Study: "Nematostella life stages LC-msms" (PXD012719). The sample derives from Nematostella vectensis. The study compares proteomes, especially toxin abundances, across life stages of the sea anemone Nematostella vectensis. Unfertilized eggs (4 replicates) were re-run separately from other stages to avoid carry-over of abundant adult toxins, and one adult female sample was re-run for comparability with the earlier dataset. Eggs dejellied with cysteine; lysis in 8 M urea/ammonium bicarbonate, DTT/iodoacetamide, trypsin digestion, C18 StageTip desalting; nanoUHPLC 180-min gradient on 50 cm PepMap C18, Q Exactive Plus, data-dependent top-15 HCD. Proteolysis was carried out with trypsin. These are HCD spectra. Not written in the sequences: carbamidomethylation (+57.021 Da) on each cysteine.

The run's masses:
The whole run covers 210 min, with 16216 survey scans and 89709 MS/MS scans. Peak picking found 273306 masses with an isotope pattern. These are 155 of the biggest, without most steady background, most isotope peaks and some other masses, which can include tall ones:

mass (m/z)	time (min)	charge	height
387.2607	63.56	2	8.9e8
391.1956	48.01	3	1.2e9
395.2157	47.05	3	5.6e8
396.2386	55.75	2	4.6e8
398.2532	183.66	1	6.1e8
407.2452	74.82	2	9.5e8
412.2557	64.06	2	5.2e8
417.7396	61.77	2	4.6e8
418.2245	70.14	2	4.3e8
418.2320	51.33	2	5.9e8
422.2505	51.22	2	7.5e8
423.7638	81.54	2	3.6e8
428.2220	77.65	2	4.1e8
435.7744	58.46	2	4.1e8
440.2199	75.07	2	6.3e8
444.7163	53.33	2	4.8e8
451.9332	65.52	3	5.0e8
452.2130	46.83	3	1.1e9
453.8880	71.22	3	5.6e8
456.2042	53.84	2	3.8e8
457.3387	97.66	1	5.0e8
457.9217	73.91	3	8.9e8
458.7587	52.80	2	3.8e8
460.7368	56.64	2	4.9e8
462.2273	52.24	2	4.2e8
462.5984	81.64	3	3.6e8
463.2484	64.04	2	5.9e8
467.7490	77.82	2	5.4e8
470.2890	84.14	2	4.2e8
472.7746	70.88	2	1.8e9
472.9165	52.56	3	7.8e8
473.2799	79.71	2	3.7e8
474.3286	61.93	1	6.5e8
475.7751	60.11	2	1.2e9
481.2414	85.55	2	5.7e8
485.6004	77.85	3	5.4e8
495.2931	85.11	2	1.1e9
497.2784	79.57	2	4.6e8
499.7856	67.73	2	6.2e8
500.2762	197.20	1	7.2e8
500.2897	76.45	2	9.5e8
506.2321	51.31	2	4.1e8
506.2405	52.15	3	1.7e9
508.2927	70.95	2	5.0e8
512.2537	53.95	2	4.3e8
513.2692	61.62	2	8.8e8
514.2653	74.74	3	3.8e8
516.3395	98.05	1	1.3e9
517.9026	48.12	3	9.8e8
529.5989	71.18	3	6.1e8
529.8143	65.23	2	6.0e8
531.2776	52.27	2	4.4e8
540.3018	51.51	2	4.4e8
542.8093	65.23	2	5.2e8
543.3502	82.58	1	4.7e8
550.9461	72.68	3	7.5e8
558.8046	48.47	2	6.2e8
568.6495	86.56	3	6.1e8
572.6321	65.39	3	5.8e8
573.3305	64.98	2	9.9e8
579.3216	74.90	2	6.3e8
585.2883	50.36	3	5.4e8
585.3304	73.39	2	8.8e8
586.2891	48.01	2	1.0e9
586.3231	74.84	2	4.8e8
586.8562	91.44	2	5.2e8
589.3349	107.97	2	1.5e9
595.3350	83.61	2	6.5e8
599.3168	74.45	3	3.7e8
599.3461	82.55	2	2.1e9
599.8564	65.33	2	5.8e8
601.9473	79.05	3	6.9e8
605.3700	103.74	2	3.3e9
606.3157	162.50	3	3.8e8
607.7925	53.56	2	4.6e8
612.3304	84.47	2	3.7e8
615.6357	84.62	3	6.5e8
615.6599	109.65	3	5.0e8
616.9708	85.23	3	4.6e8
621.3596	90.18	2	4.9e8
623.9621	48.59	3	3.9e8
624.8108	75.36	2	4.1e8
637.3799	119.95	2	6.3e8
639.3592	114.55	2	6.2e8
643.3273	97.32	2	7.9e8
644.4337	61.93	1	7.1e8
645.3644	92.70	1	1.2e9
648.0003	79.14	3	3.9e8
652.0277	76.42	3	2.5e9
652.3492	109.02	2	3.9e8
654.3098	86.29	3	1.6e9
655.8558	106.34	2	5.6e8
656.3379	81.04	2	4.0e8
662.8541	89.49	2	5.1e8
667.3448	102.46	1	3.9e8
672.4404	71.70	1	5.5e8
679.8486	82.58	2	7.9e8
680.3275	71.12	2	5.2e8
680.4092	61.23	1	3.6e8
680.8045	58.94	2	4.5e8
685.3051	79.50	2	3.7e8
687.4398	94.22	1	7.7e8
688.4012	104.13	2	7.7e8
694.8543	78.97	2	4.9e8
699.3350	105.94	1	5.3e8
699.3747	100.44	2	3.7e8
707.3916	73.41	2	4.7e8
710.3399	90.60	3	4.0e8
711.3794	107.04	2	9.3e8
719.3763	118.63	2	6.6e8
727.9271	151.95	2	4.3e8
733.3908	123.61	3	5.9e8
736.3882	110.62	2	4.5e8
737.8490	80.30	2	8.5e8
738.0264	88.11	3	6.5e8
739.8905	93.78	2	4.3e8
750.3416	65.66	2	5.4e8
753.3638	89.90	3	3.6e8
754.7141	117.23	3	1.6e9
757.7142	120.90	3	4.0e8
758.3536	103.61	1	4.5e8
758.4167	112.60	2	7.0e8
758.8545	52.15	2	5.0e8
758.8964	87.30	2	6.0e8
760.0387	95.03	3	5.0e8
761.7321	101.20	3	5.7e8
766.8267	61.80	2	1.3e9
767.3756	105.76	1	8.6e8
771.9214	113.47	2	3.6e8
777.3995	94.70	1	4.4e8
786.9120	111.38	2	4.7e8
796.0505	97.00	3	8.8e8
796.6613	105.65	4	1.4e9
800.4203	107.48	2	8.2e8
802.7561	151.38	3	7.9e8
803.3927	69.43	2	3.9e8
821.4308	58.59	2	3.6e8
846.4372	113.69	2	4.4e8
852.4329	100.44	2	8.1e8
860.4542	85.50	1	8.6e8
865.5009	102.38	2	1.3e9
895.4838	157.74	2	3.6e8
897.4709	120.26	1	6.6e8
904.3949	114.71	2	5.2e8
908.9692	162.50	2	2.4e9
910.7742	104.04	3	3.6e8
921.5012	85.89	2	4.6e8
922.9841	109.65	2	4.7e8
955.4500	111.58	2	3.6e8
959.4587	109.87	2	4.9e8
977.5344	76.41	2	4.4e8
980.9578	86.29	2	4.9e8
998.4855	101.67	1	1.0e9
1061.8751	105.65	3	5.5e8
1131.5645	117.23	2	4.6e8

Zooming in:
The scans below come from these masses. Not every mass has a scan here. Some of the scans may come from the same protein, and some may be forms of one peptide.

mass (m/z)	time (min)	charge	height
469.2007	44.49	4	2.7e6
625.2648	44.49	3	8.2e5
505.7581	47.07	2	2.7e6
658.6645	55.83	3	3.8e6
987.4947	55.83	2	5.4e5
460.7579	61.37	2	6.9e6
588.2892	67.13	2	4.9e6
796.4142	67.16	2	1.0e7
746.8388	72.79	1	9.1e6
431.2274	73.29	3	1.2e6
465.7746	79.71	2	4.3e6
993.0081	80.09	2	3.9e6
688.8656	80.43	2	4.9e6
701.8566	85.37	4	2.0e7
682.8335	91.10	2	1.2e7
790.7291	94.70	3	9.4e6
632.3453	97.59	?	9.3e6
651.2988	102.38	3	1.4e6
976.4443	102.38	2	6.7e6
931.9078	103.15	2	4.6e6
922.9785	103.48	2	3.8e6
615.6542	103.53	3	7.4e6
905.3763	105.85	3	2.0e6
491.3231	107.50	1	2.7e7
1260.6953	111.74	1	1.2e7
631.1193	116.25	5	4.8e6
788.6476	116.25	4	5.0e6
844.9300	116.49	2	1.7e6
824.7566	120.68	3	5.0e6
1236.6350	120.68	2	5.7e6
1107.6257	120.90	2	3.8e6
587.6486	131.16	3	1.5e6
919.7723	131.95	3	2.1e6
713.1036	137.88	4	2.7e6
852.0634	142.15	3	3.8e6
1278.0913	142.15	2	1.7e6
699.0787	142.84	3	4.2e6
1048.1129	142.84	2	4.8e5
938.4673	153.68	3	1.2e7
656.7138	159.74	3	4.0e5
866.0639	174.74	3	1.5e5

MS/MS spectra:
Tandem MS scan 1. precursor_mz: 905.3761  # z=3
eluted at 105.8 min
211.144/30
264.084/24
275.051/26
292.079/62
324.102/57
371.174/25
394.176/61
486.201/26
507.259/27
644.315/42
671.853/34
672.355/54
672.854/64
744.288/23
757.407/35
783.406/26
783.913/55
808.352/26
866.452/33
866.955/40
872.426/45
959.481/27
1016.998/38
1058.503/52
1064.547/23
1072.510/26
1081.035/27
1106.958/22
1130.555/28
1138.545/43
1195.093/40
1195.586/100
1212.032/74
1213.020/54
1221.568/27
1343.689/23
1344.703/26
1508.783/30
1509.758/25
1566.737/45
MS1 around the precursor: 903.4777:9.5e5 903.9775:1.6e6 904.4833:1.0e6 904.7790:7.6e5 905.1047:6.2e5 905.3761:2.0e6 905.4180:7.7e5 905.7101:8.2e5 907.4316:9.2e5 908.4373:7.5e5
Assignment: MCPLCDEELGCQYWDLHISCK
ID confidence: 0.90
Fragment assignments:
a2+	264.084
b2+	292.079
int CPL	371.174
y3+	394.176
int PLCD	486.201
y4+	507.259
y5+	644.315
int PLCDEE	744.288
y6+	757.407
y19+++	808.352
y7+	872.426
y8+	1058.503
y17++	1106.958
y19++	1212.032
y9+	1221.568

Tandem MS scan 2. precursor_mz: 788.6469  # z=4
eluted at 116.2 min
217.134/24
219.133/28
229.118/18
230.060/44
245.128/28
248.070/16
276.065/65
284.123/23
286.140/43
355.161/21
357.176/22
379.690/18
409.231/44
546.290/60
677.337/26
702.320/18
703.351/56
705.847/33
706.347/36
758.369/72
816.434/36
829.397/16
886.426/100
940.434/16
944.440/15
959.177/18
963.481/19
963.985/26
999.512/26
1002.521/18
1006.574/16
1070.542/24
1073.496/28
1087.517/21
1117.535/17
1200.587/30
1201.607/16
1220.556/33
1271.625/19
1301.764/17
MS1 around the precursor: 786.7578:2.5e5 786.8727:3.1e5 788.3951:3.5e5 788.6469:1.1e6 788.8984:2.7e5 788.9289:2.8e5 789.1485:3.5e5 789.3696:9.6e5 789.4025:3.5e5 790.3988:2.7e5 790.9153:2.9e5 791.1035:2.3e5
Assignment: CDPFLLLDHLGPVVYGPGEAIGAPDHPHR isolated at M+2
ID confidence: 0.90
Fragment assignments:
int PF-CO	217.134
int LD	229.118
int PF	245.128
a2+	248.070
b2+	276.065
int PGE	284.123
int PGEA	355.161
y6++	379.690
y3+	409.231
y4+	546.290
y13++	677.337
y14++	705.847
y14++ isotope	706.347
y6+	758.369
y8+	886.426
y19++	963.481
y19++ isotope	963.985
y9+	999.512
y10+	1070.542

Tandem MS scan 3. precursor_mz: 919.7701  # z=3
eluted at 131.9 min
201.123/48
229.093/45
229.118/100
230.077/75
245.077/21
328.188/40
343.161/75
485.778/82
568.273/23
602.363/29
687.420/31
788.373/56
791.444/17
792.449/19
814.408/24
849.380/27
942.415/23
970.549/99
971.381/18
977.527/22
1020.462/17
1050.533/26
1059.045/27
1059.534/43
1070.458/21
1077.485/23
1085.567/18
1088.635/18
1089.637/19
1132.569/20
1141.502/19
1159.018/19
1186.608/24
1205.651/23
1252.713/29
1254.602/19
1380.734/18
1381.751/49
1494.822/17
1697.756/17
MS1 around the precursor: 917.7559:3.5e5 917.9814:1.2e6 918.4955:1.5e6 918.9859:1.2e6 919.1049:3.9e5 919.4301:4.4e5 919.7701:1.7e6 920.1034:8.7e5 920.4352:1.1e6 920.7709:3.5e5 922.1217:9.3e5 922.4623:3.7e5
Assignment: VEVLYNGVWGTVCDDFWDIRDAK
ID confidence: 0.90
Fragment assignments:
a2+	201.123
b2+	229.118
b3+	328.188
y5+	602.363
y14++	849.380
y15++	942.415
y17++	1020.462
y8+	1050.533
y18++	1077.485
y19++	1159.018
y14+	1697.756

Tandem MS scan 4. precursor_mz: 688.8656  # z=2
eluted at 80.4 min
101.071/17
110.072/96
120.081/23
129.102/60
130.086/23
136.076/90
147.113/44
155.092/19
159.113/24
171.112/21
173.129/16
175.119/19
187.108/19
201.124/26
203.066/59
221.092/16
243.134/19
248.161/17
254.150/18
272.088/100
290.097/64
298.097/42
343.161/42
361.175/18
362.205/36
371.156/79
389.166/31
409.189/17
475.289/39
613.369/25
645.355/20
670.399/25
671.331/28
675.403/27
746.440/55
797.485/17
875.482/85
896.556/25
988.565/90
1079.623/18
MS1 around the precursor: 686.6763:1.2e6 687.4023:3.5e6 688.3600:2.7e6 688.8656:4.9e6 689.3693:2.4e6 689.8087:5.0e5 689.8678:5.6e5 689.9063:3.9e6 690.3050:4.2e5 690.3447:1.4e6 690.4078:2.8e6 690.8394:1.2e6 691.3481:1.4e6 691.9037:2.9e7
Assignment: HCILDVSGYAIK isolated at M+1
ID confidence: 0.35
Fragment assignments:
H immonium	110.072
y1-H2O+	129.102
y1-NH3+	130.086
Y immonium	136.076
y1+	147.113
b2+	298.097

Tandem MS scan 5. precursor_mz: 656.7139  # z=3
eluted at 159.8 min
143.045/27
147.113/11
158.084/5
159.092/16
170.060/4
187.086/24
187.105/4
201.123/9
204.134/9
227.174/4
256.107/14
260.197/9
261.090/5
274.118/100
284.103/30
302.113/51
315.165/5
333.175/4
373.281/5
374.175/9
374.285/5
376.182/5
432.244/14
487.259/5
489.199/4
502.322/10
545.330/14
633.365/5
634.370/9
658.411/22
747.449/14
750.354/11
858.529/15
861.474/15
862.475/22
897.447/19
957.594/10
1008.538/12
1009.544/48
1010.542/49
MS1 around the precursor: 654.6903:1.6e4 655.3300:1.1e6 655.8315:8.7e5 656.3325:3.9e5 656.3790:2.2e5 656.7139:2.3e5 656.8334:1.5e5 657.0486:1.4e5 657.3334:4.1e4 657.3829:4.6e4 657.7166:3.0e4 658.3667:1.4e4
Assignment: IPSQLWDGIVSIILVEGK isolated at M+1
ID confidence: 0.98
Fragment assignments:
y1+	147.113
y3-H2O++	158.084
W immonium	159.092
y2-NH3+	187.105
y2+	204.134
y3-H2O+	315.165
y3+	333.175
y4+	432.244
y5+	545.330
y6+	658.411
y8+	858.529
b8+	897.447
y9+	957.594

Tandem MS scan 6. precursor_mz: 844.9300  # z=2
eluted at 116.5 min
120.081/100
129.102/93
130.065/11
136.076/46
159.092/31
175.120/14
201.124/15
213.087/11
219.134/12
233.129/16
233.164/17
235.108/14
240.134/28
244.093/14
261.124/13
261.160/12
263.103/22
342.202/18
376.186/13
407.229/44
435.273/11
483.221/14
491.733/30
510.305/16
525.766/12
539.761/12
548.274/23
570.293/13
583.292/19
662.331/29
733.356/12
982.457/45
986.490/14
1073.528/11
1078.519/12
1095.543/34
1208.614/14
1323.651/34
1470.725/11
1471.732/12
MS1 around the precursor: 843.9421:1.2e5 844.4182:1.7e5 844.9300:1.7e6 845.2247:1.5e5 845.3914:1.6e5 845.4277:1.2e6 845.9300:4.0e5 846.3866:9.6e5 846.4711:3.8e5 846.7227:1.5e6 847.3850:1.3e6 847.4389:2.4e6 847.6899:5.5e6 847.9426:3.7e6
Assignment: KPNAVDNNELLDFLS
ID confidence: 0.90
Fragment assignments:
F immonium	120.081
y2-H2O+	201.124
y2+	219.134
int FL-CO	233.164
int DF-CO	235.108
int NE	244.093
int FL	261.160
int DF	263.103
int LLD	342.202
int LDF	376.186
b9-NH3++	483.221
b9++	491.733
b5+	510.305
b10-NH3++	539.761
b10++	548.274
b12++	662.331
b9+	982.457
b10-NH3+	1078.519
b10+	1095.543
b11+	1208.614
b12+	1323.651
b13+	1470.725
b13+ isotope	1471.732

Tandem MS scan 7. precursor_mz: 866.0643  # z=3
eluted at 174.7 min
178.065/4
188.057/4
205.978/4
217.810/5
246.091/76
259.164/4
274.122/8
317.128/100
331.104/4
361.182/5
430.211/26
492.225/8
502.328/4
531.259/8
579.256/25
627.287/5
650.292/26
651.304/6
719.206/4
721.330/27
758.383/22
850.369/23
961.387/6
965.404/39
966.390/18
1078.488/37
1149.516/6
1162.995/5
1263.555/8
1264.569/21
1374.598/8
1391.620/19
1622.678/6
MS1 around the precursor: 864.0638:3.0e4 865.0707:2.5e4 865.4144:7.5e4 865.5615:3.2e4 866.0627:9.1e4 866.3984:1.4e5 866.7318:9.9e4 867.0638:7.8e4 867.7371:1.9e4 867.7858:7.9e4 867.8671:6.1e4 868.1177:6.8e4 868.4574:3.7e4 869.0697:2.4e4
Assignment: [+43.0058]-MAAITNICSTVQNALDEAASMGER
ID confidence: 0.90
Fragment assignments:
b2+	246.091
int IC	274.122
b3+	317.128
y3+	361.182
b4+	430.211
y4+	492.225
b5+	531.259
y5+	579.256
b6-H2O+	627.287
y6+	650.292
y7+	721.330
b7+	758.383
y8+	850.369
y9+	965.404
y10+	1078.488
y11+	1149.516
y12+	1263.555
y13-NH3+	1374.598
y13+	1391.620

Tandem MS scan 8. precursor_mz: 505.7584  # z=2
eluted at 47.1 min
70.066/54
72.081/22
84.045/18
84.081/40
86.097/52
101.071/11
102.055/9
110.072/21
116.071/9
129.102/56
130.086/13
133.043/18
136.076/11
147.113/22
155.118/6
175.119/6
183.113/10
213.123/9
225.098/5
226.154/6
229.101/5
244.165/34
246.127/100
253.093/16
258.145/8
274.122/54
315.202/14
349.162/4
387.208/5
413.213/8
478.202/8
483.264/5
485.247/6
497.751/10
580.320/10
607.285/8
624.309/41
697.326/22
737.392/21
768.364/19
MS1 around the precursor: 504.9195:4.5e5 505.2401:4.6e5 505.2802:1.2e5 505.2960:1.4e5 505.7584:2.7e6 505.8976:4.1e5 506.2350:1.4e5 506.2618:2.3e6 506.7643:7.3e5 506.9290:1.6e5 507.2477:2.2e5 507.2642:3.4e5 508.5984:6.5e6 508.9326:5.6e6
Assignment: unassigned

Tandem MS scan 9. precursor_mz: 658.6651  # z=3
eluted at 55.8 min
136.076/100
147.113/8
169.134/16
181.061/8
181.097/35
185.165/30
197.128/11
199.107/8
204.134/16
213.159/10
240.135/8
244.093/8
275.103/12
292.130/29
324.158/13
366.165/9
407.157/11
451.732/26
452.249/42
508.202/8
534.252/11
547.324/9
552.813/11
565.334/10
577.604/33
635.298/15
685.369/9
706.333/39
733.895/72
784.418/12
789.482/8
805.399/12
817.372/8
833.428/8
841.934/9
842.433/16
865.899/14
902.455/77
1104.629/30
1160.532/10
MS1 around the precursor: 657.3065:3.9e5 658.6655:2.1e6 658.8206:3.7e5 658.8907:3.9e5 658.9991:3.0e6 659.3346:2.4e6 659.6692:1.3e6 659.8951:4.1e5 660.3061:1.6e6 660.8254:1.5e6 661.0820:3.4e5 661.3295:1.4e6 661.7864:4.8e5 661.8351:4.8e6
Assignment: YQDTPPEKIPVATSQDGK
ID confidence: 0.99
Fragment assignments:
Y immonium	136.076
y1+	147.113
int PV-CO	169.134
int TP-H2O	181.097
int PV	197.128
int TP	199.107
y2+	204.134
int QD	244.093
b2-NH3+	275.103
b2+	292.130
b3+	407.157
y9++	451.732
int PPEK	452.249
b4+	508.202
y5+	534.252
int PPEKI	565.334
y6+	635.298
y13++	685.369
y7+	706.333
y14++	733.895
y15++	784.418
y8+	805.399
y16-NH3++	833.428
y16++	841.934
y16++ isotope	842.433
y9+	902.455

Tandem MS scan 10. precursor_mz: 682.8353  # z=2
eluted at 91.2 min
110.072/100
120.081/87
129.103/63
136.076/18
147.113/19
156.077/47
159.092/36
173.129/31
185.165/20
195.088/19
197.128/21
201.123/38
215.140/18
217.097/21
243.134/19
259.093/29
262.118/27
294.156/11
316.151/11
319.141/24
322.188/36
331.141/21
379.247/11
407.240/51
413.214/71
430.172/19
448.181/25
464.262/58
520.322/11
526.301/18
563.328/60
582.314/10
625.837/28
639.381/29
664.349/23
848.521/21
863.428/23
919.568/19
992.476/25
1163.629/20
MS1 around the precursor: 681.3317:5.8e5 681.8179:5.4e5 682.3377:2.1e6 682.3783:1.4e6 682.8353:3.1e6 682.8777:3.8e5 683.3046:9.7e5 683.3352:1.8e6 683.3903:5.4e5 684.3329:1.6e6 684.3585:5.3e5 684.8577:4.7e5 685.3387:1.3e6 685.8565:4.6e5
Assignment: EEIEQAINDFR isolated at M+1
ID confidence: 0.55
Fragment assignments:
F immonium	120.081
b2+	259.093
y2+	322.188
y5+	664.349
y7+	863.428
y8+	992.476

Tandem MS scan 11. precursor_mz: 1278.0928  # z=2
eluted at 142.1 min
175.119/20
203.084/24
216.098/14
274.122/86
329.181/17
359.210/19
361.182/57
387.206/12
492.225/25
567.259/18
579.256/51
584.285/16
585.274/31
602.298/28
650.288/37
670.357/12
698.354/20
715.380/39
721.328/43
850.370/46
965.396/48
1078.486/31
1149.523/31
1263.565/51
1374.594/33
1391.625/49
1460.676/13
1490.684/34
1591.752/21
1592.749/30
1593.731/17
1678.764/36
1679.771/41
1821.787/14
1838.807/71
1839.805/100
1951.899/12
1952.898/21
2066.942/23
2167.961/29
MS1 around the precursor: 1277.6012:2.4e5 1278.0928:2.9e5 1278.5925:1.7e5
Assignment: MAAITNICSTVQNALDEAASMGER isolated at M+2
ID confidence: 0.99
Fragment assignments:
y1+	175.119
b2+	203.084
int TN	216.098
b3+	274.122
int ITN	329.181
a4+	359.210
y3+	361.182
b4+	387.206
y4+	492.225
y5+	579.256
b6-H2O+	584.285
b6-NH3+	585.274
b6+	602.298
y6+	650.288
b7-NH3+	698.354
b7+	715.380
y7+	721.328
y8+	850.370
y9+	965.396
y10+	1078.486
y11+	1149.523
y12+	1263.565
y13-NH3+	1374.594
y13+	1391.625
y14+	1490.684
y15+	1591.752
y15+ isotope	1592.749
y16+	1678.764
y16+ isotope	1679.771
y17-NH3+	1821.787
y17+	1838.807
y17+ isotope	1839.805
y18+	1951.899
y18+ isotope	1952.898

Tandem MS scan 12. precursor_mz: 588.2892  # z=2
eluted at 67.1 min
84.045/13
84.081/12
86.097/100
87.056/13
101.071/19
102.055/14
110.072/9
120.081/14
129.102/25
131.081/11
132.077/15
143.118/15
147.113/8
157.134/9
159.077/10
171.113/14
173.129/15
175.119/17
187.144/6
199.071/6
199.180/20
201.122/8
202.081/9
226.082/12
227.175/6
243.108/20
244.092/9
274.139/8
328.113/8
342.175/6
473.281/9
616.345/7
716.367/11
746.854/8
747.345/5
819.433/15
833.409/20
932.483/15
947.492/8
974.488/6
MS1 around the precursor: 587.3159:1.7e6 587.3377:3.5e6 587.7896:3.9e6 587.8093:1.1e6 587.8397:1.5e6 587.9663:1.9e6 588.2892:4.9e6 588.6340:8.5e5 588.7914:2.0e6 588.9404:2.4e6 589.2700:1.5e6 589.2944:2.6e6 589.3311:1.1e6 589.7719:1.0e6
Assignment: SAQDLWQEAK
ID confidence: 0.60
Close rivals: NQVGCVVWGR isolated at M+1 (0.10)
Fragment assignments (first sequence):
E-H2O immonium	84.045
K-NH3 immonium	84.081
L/I immonium	86.097
Q immonium	101.071
E immonium	102.055
y1-H2O+	129.102
a2+	131.081
y1+	147.113
b2+	159.077
y2-NH3+	201.122

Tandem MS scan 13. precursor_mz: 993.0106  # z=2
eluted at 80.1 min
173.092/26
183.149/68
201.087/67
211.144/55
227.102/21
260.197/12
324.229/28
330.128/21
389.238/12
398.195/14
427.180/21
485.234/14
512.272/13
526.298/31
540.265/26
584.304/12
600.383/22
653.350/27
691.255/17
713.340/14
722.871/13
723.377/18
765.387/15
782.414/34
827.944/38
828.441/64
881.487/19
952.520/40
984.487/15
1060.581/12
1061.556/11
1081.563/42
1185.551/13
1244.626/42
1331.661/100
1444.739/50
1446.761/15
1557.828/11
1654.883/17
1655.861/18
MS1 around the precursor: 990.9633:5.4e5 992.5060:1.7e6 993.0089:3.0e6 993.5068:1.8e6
Assignment: AEEPILSYEAVQQHELK isolated at M+1
ID confidence: 0.99
Fragment assignments:
a2+	173.092
int PI-CO	183.149
b2+	201.087
int PI	211.144
int EP	227.102
y2+	260.197
int PIL	324.229
b3+	330.128
y3+	389.238
b4+	427.180
a5+	512.272
y4+	526.298
b5+	540.265
b6+	653.350
y12++	722.871
y12++ isotope	723.377
y6-NH3+	765.387
y6+	782.414
y14++	827.944
y14++ isotope	828.441
y7+	881.487
y8+	952.520
y9+	1081.563
y10+	1244.626
y11+	1331.661
y12+	1444.739
y13+	1557.828
y14+	1654.883

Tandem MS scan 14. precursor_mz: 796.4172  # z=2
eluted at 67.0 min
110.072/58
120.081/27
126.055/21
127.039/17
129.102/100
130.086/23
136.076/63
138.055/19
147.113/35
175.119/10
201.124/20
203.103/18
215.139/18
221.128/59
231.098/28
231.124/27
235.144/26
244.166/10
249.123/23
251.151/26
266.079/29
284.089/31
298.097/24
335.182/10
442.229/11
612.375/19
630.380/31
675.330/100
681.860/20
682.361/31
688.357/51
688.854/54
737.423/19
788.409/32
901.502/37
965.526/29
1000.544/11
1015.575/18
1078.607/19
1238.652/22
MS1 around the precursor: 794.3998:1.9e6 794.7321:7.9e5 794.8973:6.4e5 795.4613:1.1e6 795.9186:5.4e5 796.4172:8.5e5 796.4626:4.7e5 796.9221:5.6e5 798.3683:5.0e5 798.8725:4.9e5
Assignment: SKHCILDVSGYAIK isolated at M+1
ID confidence: 0.90
Fragment assignments:
H immonium	110.072
y1-H2O+	129.102
y1-NH3+	130.086
Y immonium	136.076
y1+	147.113
b3-H2O+	335.182
y12++	688.357
y12++ isotope	688.854
y7+	737.423
y9+	965.526
y10+	1078.607
y11+	1238.652

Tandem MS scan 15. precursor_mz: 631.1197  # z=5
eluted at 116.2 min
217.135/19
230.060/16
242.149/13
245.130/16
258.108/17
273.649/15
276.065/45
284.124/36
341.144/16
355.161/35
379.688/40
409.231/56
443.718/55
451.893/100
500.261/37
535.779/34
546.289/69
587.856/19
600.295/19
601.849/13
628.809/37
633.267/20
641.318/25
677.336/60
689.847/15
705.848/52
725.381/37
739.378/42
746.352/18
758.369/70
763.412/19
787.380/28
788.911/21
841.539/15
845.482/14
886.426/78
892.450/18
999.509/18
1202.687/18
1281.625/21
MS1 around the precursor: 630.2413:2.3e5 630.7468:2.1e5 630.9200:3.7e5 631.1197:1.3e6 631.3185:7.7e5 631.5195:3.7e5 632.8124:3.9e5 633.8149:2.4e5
Assignment: CDPFLLLDHLGPVVYGPGEAIGAPDHPHR isolated at M+2
ID confidence: 0.99
Fragment assignments:
int PF-CO	217.135
int AIG	242.149
int PF	245.130
int GEA	258.108
y4++	273.649
b2+	276.065
int PGE	284.124
int GPGE	341.144
int PGEA	355.161
y6++	379.688
y3+	409.231
y8++	443.718
y13+++	451.893
y9++	500.261
y10++	535.779
y4+	546.289
y11++	600.295
y12++	628.809
b5+	633.267
b11++	641.318
y13++	677.336
b12++	689.847
y14++	705.848
b13++	739.378
b6+	746.352
y6+	758.369
y15++	787.380
b14++	788.911
y8+	886.426
y9+	999.509
b11+	1281.625

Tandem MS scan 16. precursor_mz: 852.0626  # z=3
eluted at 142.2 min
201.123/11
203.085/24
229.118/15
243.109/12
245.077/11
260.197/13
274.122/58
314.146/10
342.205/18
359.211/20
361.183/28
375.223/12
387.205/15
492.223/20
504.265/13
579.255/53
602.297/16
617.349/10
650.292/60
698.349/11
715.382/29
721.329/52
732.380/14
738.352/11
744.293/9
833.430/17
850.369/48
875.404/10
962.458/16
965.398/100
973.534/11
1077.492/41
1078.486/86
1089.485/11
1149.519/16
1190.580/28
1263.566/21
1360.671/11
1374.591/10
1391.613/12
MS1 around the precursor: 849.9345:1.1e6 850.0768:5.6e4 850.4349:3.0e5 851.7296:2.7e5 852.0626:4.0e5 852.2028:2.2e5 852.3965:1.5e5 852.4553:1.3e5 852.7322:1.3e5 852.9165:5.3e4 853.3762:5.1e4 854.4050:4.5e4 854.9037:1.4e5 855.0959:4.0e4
Assignment: MAAITNICSTVQNALDEAASMGER isolated at M+1
ID confidence: 0.99
Fragment assignments:
int TV	201.123
b2+	203.085
int LD	229.118
int QN	243.109
int DE	245.077
b3+	274.122
int QNA	314.146
a4+	359.211
y3+	361.183
b4+	387.205
y4+	492.223
y5+	579.255
b6+	602.297
y6+	650.292
b7-NH3+	698.349
b7+	715.382
y7+	721.329
y8+	850.369
b8+	875.404
y9+	965.398
y10+	1078.486
y11+	1149.519
y12+	1263.566
y13-NH3+	1374.591
y13+	1391.613

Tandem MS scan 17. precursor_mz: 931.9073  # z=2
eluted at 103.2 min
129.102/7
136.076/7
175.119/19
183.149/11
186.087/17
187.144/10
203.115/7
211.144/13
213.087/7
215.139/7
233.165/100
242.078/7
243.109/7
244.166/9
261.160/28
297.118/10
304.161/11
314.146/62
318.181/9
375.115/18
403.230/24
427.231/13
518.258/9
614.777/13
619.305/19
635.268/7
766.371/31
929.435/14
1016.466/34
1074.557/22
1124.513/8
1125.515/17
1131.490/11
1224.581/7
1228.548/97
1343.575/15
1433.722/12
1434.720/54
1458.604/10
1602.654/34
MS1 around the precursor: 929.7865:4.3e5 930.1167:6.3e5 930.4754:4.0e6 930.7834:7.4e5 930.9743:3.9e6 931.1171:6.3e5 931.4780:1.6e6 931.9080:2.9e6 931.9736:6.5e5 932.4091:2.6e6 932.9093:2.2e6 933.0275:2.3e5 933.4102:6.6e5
Assignment: FIGSDDPDSYFTDVER
ID confidence: 0.99
Fragment assignments:
Y immonium	136.076
y1+	175.119
int DP	213.087
a2+	233.165
b2+	261.160
y2+	304.161
b3+	318.181
int GSDD	375.115
y3+	403.230
y4+	518.258
y10++	614.777
y5+	619.305
b6+	635.268
y6+	766.371
y7+	929.435
y8+	1016.466
y9+	1131.490
y10+	1228.548
y11+	1343.575
y12+	1458.604
y14+	1602.654
Probably co-isolated: ANQLPLVTEFSDETAPK (2+, m/z 930.48): b2+ 186.087, y2+ 244.166, b3+ 314.146, b4+ 427.231, y10+ 1124.513, y13+ 1433.722

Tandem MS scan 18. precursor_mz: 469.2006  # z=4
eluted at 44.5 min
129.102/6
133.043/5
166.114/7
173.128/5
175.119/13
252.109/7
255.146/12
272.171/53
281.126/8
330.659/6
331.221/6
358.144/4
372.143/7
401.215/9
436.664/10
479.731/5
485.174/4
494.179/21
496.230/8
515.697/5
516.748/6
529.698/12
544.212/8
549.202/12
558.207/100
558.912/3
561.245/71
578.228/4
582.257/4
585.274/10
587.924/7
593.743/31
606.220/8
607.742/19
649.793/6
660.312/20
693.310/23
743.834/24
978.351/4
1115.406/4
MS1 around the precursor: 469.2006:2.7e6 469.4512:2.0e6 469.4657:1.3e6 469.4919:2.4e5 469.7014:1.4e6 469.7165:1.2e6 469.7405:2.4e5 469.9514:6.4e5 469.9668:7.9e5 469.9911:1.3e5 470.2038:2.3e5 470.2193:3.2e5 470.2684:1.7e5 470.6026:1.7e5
Assignment: HNCGHHEDAGVVCEPR
ID confidence: 0.99
Fragment assignments:
C(cam) immonium	133.043
y1+	175.119
b2+	252.109
y2-NH3+	255.146
y2+	272.171
y4++	281.126
y5++	330.659
b6++	372.143
y3+	401.215
b7++	436.664
b8-H2O++	485.174
b8++	494.179
b9++	529.698
b10-H2O++	549.202
b10++	558.207
y4+	561.245
a5+	578.228
b5+	606.220
b11++	607.742
y5+	660.312
b10+	1115.406

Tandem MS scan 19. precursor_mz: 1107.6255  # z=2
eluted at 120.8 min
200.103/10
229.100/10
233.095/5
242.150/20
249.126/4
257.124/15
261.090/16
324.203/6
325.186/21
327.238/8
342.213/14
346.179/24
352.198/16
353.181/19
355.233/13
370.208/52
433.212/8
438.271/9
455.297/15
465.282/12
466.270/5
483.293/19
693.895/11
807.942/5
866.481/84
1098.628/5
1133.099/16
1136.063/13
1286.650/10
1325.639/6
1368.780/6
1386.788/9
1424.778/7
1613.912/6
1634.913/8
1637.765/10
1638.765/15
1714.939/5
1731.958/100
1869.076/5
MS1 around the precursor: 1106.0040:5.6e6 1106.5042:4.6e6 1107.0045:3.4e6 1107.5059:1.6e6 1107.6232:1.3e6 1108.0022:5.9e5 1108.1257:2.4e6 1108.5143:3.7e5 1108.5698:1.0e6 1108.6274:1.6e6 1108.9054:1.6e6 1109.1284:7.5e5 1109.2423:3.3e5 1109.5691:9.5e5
Assignment: none found

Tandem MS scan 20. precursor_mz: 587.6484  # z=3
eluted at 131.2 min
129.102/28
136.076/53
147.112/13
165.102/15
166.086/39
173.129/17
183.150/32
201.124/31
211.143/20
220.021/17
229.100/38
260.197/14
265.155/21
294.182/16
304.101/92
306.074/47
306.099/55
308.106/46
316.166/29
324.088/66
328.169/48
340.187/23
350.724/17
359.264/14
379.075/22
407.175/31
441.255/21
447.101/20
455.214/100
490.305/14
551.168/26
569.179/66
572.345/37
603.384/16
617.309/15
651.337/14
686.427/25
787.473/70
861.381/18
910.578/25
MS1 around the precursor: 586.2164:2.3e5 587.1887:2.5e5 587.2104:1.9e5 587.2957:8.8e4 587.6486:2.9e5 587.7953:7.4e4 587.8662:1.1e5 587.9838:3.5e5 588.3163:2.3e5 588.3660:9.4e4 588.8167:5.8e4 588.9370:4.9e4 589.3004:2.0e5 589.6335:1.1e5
Assignment: FCVPIEDITVPMVLK
ID confidence: 0.99
Fragment assignments:
y1-H2O+	129.102
y1+	147.112
y2+	260.197
y5++	294.182
b2+	308.106
int VPM	328.169
int PIE	340.187
y3+	359.264
b3+	407.175
int PMVL	441.255
int PIED	455.214
y4+	490.305
b5+	617.309
y6+	686.427
y7+	787.473
b7+	861.381

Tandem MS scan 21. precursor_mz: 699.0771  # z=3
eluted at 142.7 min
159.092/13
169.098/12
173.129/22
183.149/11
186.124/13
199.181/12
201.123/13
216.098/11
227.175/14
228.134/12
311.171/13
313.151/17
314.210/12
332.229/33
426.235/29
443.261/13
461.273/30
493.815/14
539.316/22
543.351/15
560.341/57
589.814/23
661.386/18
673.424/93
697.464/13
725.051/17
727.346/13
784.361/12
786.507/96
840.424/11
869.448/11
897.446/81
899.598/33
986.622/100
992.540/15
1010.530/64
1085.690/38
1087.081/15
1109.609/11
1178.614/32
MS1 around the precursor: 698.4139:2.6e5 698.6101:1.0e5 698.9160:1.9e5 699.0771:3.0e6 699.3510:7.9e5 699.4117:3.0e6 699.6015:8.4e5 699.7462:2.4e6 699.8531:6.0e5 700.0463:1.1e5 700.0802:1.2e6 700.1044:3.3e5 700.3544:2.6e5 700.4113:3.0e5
Assignment: IPSQLWDGIVSIILVEGKK
ID confidence: 0.98
Fragment assignments:
W immonium	159.092
int SI-CO	173.129
a2+	183.149
int GK	186.124
int II-CO	199.181
int SI	201.123
int SQ	216.098
int II	227.175
int PSQ	313.151
y3+	332.229
b4+	426.235
y4-H2O+	443.261
y4+	461.273
y9++	493.815
b5+	539.316
y10++	543.351
y5+	560.341
y18+++	661.386
y6+	673.424
y7+	786.507
b7+	840.424
a8+	869.448
b8+	897.446
y8+	899.598
y9+	986.622
b9+	1010.530
y10+	1085.690
b10+	1109.609
b11-H2O+	1178.614

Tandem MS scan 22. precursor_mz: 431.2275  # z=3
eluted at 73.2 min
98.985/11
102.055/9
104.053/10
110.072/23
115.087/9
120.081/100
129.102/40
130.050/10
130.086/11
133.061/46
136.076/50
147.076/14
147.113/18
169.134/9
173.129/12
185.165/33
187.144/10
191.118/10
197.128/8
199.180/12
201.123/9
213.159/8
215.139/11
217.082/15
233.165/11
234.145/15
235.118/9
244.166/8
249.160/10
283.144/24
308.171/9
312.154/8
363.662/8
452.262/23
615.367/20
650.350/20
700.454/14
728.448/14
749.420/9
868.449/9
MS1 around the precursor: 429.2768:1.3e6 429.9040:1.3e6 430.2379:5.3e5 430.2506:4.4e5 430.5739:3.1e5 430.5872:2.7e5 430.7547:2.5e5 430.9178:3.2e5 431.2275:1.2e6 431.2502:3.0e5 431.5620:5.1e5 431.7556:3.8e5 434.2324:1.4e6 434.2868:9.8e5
Assignment: FYITDSLPHAK
ID confidence: 0.70
Fragment assignments:
H immonium	110.072
F immonium	120.081
y1-H2O+	129.102
y1-NH3+	130.086
Y immonium	136.076
y1+	147.113
y2-NH3+	201.123
a2+	283.144
y4+	452.262
y8+	868.449

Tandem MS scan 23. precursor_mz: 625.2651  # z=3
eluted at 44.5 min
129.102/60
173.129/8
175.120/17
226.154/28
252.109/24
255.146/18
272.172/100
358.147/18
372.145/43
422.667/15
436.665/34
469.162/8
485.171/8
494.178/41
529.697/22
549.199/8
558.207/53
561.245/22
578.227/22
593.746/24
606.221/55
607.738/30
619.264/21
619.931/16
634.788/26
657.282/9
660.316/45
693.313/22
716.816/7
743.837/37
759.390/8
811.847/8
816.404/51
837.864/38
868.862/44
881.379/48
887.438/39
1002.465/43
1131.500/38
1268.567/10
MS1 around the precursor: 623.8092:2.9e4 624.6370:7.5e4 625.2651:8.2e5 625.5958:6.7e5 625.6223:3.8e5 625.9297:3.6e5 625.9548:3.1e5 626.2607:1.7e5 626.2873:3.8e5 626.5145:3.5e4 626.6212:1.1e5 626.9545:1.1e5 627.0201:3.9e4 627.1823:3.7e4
Same neutral mass as scan 18, at another charge and at about the same time. Recurring here: scan 18's b8++, b9++, b10++, b11++, y1+, y2+, y4+ and y5+.
Assignment: HNCGHHEDAGVVCEPR
ID confidence: 0.99
Fragment assignments:
y1+	175.120
b2+	252.109
y2-NH3+	255.146
y2+	272.172
b6++	372.145
b7++	436.665
b4+	469.162
b8-H2O++	485.171
b8++	494.178
b9++	529.697
b10-H2O++	549.199
b10++	558.207
y4+	561.245
a5+	578.227
b5+	606.221
b11++	607.738
parent-H2O+++	619.264
y11++	634.788
b12++	657.282
y5+	660.316
y6+	759.390
y14++	811.847
y7+	816.404
y15++	868.862
y8+	887.438
y9+	1002.465
y10+	1131.500
y11+	1268.567

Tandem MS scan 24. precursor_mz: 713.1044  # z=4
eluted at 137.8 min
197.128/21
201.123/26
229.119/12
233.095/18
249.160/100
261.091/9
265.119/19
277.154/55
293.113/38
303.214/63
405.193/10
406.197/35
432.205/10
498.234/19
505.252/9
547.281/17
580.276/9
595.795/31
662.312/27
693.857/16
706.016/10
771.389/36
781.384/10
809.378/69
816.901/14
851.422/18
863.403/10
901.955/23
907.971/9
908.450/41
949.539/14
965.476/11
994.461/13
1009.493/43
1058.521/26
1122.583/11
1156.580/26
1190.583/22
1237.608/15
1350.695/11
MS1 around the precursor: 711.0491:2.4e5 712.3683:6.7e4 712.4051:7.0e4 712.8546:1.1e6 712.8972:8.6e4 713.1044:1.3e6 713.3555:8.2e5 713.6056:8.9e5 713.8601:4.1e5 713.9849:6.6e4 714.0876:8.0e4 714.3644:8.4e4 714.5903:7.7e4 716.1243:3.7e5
Assignment: IYEMPVWDIHDVLDITVFDEDKR isolated at M+1
ID confidence: 0.99
Fragment assignments:
int PV	197.128
int TV	201.123
int DI	229.119
int EM-CO	233.095
a2+	249.160
int EM	261.091
int YE-CO	265.119
b2+	277.154
int YE	293.113
y2+	303.214
y6++	405.193
b3+	406.197
int PVWD	498.234
y8++	505.252
y4+	547.281
y5+	662.312
y17+++	706.016
y19+++	771.389
y6+	809.378
y14++	851.422
y15++	907.971
y7+	908.450
y16++	965.476
y8+	1009.493
y17++	1058.521
y9+	1122.583
y19++	1156.580
y10+	1237.608
y11+	1350.695

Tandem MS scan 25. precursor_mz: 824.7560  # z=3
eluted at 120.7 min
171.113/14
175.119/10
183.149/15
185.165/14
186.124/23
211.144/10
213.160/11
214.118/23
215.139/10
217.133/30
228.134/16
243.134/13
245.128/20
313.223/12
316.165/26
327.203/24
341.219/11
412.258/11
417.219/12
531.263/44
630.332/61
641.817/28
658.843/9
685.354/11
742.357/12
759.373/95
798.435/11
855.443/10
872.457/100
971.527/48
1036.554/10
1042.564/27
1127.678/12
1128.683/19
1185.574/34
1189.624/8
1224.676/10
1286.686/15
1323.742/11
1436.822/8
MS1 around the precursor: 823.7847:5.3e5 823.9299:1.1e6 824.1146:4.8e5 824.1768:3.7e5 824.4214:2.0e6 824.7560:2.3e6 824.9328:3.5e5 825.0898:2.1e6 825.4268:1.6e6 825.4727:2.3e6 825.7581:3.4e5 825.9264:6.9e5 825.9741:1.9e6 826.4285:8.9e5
Assignment: AVGLASADLGGASDPFAVIEVNNQR isolated at M+1
ID confidence: 0.99
Fragment assignments:
b2+	171.113
y1+	175.119
int VI-CO	185.165
int VN-CO	186.124
int VI	213.160
int VN	214.118
int IE-CO	215.139
int PF-CO	217.133
b3+	228.134
int IE	243.134
int PF	245.128
a4+	313.223
int PFA	316.165
b4+	341.219
b5+	412.258
y3+	417.219
y4+	531.263
y5+	630.332
b8+	685.354
y6+	759.373
b9+	798.435
y7+	872.457
y8+	971.527
y9+	1042.564
b14+	1185.574
y10+	1189.624
y11+	1286.686

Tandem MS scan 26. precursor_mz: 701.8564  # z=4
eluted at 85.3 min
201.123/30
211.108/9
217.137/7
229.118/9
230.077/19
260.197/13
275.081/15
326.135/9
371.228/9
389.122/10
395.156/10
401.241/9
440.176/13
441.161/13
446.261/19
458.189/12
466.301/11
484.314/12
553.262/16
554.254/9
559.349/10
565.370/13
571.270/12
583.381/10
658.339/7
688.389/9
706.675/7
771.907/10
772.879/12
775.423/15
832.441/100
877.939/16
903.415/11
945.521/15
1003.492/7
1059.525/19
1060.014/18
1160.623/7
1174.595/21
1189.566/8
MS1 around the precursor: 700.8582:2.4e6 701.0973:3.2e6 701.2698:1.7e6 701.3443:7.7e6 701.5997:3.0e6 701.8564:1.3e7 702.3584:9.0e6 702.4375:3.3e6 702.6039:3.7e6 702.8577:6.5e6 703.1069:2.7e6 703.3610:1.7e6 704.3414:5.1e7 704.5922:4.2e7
Assignment: INDDLISEFPDKFGSCVPHTTRPR isolated at M+3
ID confidence: 0.60
Fragment assignments:
b2-NH3+	211.108
b3-NH3+	326.135
b4-H2O+	440.176
b4-NH3+	441.161
b4+	458.189
b5-H2O+	553.262
b5-NH3+	554.254
b5+	571.270
y18+++	706.675
y13++	771.907
y15++	877.939
y8-H2O+	945.521
y18++	1059.525

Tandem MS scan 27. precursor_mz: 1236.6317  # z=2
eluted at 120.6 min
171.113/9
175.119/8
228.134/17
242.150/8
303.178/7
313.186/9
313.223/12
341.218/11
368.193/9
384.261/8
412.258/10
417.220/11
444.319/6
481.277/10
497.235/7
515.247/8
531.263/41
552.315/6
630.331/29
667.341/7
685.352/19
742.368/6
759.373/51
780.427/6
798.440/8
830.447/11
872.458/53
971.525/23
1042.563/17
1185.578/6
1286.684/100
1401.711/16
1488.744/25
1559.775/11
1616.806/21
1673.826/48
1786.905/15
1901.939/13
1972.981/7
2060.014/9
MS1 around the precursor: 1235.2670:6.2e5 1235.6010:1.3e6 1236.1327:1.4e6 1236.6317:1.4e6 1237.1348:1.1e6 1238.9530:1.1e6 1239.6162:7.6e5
Assignment: AVGLASADLGGASDPFAVIEVNNQR isolated at M+1
ID confidence: 0.99
Fragment assignments:
b2+	171.113
y1+	175.119
b3+	228.134
int GLA	242.150
y2+	303.178
a4+	313.223
b4+	341.218
a5+	384.261
b5+	412.258
y3+	417.220
b6-H2O+	481.277
y4+	531.263
b7-H2O+	552.315
y5+	630.331
b8-H2O+	667.341
b8+	685.352
y6+	759.373
b9-H2O+	780.427
b9+	798.440
y7+	872.458
y8+	971.525
y9+	1042.563
b14+	1185.578
y11+	1286.684
y12+	1401.711
y13+	1488.744
y14+	1559.775
y15+	1616.806
y16+	1673.826
y17+	1786.905
y18+	1901.939
y19+	1972.981
y20+	2060.014

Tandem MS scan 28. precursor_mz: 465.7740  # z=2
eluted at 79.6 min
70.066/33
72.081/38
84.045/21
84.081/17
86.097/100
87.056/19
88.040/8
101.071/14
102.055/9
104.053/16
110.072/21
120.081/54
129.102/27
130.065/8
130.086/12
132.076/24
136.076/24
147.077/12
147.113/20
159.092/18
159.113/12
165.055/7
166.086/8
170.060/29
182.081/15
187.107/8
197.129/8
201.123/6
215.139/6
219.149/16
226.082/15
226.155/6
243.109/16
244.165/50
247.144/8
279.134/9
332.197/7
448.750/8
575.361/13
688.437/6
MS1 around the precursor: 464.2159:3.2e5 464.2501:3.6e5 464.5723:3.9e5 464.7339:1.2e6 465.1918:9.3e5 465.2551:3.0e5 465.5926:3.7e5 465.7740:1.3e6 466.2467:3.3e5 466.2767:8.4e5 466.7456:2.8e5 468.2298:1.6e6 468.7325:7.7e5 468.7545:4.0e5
Assignment: NQLFALPK
ID confidence: 0.99
Fragment assignments:
P immonium	70.066
Q-NH3 immonium	84.045
K-NH3 immonium	84.081
L/I immonium	86.097
a1+	87.056
Q immonium	101.071
F immonium	120.081
y1-H2O+	129.102
y1-NH3+	130.086
y1+	147.113
b2-NH3+	226.082
y2-H2O+	226.155
b2+	243.109
y2+	244.165
int LFA	332.197
y5+	575.361
y6+	688.437

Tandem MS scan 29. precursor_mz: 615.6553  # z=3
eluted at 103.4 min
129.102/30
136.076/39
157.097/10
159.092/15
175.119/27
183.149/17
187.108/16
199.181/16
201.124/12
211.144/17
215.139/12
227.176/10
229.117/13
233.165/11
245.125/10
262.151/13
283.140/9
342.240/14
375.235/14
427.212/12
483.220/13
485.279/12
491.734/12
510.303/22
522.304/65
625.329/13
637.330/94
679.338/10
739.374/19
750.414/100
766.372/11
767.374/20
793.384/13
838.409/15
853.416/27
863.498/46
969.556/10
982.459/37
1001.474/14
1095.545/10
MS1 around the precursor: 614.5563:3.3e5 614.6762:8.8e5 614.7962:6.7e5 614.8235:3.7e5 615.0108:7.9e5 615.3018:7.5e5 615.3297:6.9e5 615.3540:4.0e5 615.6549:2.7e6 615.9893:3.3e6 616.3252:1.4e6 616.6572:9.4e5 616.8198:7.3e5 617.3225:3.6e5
Relative to scan 6, this peptide measures about 156.10 Da heavier. Recurring here: that scan's b5+, b9+, b9++ and b10+. Shifted by that mass: scan 6's y2+ to 375.235 (y3+ here).
Assignment: KPNAVDNNELLDFLSR
ID confidence: 0.99
Fragment assignments:
y1+	175.119
int LL-CO	199.181
int LS	201.124
int LL	227.176
int LD	229.117
y2-NH3+	245.125
y2+	262.151
int PNA	283.140
y3+	375.235
b8++	427.212
b9-NH3++	483.220
b9++	491.734
b5+	510.303
y4+	522.304
b6+	625.329
y5+	637.330
b7+	739.374
y6+	750.414
b8+	853.416
y7+	863.498
b9+	982.459
b10+	1095.545

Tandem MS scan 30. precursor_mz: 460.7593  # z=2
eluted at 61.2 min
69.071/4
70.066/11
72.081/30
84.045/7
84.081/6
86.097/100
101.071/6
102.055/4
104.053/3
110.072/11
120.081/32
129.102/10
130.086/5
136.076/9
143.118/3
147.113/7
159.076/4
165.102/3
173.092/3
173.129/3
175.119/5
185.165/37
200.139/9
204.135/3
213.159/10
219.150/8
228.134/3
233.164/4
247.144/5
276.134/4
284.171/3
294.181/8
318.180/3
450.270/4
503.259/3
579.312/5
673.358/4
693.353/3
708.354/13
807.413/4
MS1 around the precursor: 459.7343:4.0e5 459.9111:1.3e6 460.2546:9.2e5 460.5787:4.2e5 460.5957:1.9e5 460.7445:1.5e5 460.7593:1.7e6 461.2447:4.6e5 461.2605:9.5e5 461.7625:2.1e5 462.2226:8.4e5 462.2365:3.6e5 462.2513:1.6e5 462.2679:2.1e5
Assignment: LVEEGVFK
ID confidence: 0.99
Fragment assignments:
V immonium	72.081
E-H2O immonium	84.045
K-NH3 immonium	84.081
L/I immonium	86.097
E immonium	102.055
F immonium	120.081
y1-H2O+	129.102
y1-NH3+	130.086
y1+	147.113
a2+	185.165
b2+	213.159
int VF-CO	219.150
int VF	247.144
y2+	294.181
y4+	450.270
y5+	579.312
y6+	708.354

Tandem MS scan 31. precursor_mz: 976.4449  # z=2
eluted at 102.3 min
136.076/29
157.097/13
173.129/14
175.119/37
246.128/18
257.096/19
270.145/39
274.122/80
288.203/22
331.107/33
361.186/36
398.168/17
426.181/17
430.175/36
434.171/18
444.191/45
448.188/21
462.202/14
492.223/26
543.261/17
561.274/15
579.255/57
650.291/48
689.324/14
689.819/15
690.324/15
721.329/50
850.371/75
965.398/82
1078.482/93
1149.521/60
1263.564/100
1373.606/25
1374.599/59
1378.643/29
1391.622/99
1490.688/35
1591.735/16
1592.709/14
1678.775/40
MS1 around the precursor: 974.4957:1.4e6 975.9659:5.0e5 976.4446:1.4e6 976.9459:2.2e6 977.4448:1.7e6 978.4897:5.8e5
Against scan 7, this peptide measures about 644.30 Da lighter. Recurring here: that scan's y6+, y7+, y8+, y9+, y10+, y11+, y12+ and y13+.
Assignment: ICSTVQNALDEAASMGER
ID confidence: 0.99
Fragment assignments:
y1+	175.119
a2+	246.128
b2+	274.122
y3+	361.186
b4-H2O+	444.191
int CSTV	448.188
b4+	462.202
y4+	492.223
b5-H2O+	543.261
b5+	561.274
y5+	579.255
y6+	650.291
b6+	689.324
y7+	721.329
y8+	850.371
y9+	965.398
y10+	1078.482
y11+	1149.521
y12+	1263.564
y13-H2O+	1373.606
y13-NH3+	1374.599
y13+	1391.622
y14+	1490.688
y16+	1678.775

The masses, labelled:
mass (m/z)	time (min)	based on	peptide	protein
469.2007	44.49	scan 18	HNCGHHEDAGVVCEPR	SRCR domain-containing protein (A7STB9)
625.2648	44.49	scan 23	HNCGHHEDAGVVCEPR	SRCR domain-containing protein (A7STB9)
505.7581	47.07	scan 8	not assigned	-
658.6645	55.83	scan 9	YQDTPPEKIPVATSQDGK	Pirin (A7SIR9)
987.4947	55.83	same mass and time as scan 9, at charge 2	YQDTPPEKIPVATSQDGK	Pirin (A7SIR9)
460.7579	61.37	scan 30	LVEEGVFK	Anoctamin (A7REV0)
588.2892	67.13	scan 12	SAQDLWQEAK (uncertain)	Enoyl reductase (ER) domain-containing protein (A7SN66), if the peptide is right
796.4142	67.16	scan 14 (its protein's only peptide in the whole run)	SKHCILDVSGYAIK isolated at M+1	Uncharacterized protein (A7RR66) (rests on one peptide)
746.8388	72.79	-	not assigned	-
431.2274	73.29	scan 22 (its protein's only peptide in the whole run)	FYITDSLPHAK (uncertain)	Phosphoribosyltransferase domain-containing protein (A7SHY8), if the peptide is right (rests on one peptide)
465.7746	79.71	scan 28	NQLFALPK	Enoyl reductase (ER) domain-containing protein (A7SN66)
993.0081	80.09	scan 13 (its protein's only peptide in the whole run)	AEEPILSYEAVQQHELK isolated at M+1	Uncharacterized protein (A7RR66) (rests on one peptide)
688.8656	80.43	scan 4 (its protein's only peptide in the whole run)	HCILDVSGYAIK isolated at M+1 (only a guess)	Uncharacterized protein (A7RR66), if the peptide is right (rests on one peptide)
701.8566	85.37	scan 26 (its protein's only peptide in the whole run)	INDDLISEFPDKFGSCVPHTTRPR isolated at M+3 (uncertain)	Uncharacterized protein (A7RR66), if the peptide is right (rests on one peptide)
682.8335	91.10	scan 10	EEIEQAINDFR isolated at M+1 (uncertain)	Pirin (A7SIR9), if the peptide is right
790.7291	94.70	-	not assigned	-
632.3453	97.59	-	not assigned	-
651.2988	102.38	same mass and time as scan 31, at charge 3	ICSTVQNALDEAASMGER	C2 domain-containing protein (A7RS41)
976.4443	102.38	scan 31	ICSTVQNALDEAASMGER	C2 domain-containing protein (A7RS41)
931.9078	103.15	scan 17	FIGSDDPDSYFTDVER	Anoctamin (A7REV0)
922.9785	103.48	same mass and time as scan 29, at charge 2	KPNAVDNNELLDFLSR	C2 domain-containing protein (A7RS41)
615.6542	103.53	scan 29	KPNAVDNNELLDFLSR	C2 domain-containing protein (A7RS41)
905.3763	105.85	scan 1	MCPLCDEELGCQYWDLHISCK	Anoctamin (A7REV0)
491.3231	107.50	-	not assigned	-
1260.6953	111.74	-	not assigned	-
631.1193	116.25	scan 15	CDPFLLLDHLGPVVYGPGEAIGAPDHPHR isolated at M+2	Pirin (A7SIR9)
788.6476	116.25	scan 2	CDPFLLLDHLGPVVYGPGEAIGAPDHPHR isolated at M+2	Pirin (A7SIR9)
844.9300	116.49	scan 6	KPNAVDNNELLDFLS	C2 domain-containing protein (A7RS41)
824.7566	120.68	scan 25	AVGLASADLGGASDPFAVIEVNNQR isolated at M+1	C2 domain-containing protein (A7RS41)
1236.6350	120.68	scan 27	AVGLASADLGGASDPFAVIEVNNQR isolated at M+1	C2 domain-containing protein (A7RS41)
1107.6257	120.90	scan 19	not assigned	-
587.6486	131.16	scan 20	FCVPIEDITVPMVLK	C2 domain-containing protein (A7RS41)
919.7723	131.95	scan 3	VEVLYNGVWGTVCDDFWDIRDAK	SRCR domain-containing protein (A7STB9)
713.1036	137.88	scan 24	IYEMPVWDIHDVLDITVFDEDKR isolated at M+1	C2 domain-containing protein (A7RS41)
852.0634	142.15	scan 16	MAAITNICSTVQNALDEAASMGER isolated at M+1	C2 domain-containing protein (A7RS41)
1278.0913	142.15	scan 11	MAAITNICSTVQNALDEAASMGER isolated at M+2	C2 domain-containing protein (A7RS41)
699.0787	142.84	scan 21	IPSQLWDGIVSIILVEGKK	C2 domain-containing protein (A7RS41)
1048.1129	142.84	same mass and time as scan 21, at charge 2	IPSQLWDGIVSIILVEGKK	C2 domain-containing protein (A7RS41)
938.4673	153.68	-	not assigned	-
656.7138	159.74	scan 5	IPSQLWDGIVSIILVEGK isolated at M+1	C2 domain-containing protein (A7RS41)
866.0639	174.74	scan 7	[+43.0058]-MAAITNICSTVQNALDEAASMGER	C2 domain-containing protein (A7RS41)

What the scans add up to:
- Scans 1, 17 and 30: 3 peptides of Anoctamin (NEMVEDRAFT_v1g79192, A7REV0). These scans cover residues 120-135, 161-168 and 275-295 of its 790 residues.
- Scans 2, 9 and 15: 2 peptides of Pirin (NEMVEDRAFT_v1g171009, A7SIR9). These scans cover residues 35-63 and 139-156 of its 313 residues. Scan 10 may belong here too.
- Scans 3, 18 and 23: 2 peptides of SRCR domain-containing protein (NEMVEDRAFT_v1g130928, A7STB9). These scans cover residues 95-110 and 238-260 of its 326 residues.
- Scans 5, 6, 7, 11, 16, 20, 21, 24, 25, 27, 29 and 31: 9 peptides of C2 domain-containing protein (NEMVEDRAFT_v1g91324, A7RS41). These scans cover residues 54-68, 150-168, 313-337, 354-376, 557-580 and 630-645 of its 662 residues.
- Scans 13 and 14: 2 peptides of Uncharacterized protein (NEMVEDRAFT_v1g161775, A7RR66). These scans cover residues 156-172 and 263-276 of its 364 residues. Scans 4 and 26 may belong here too.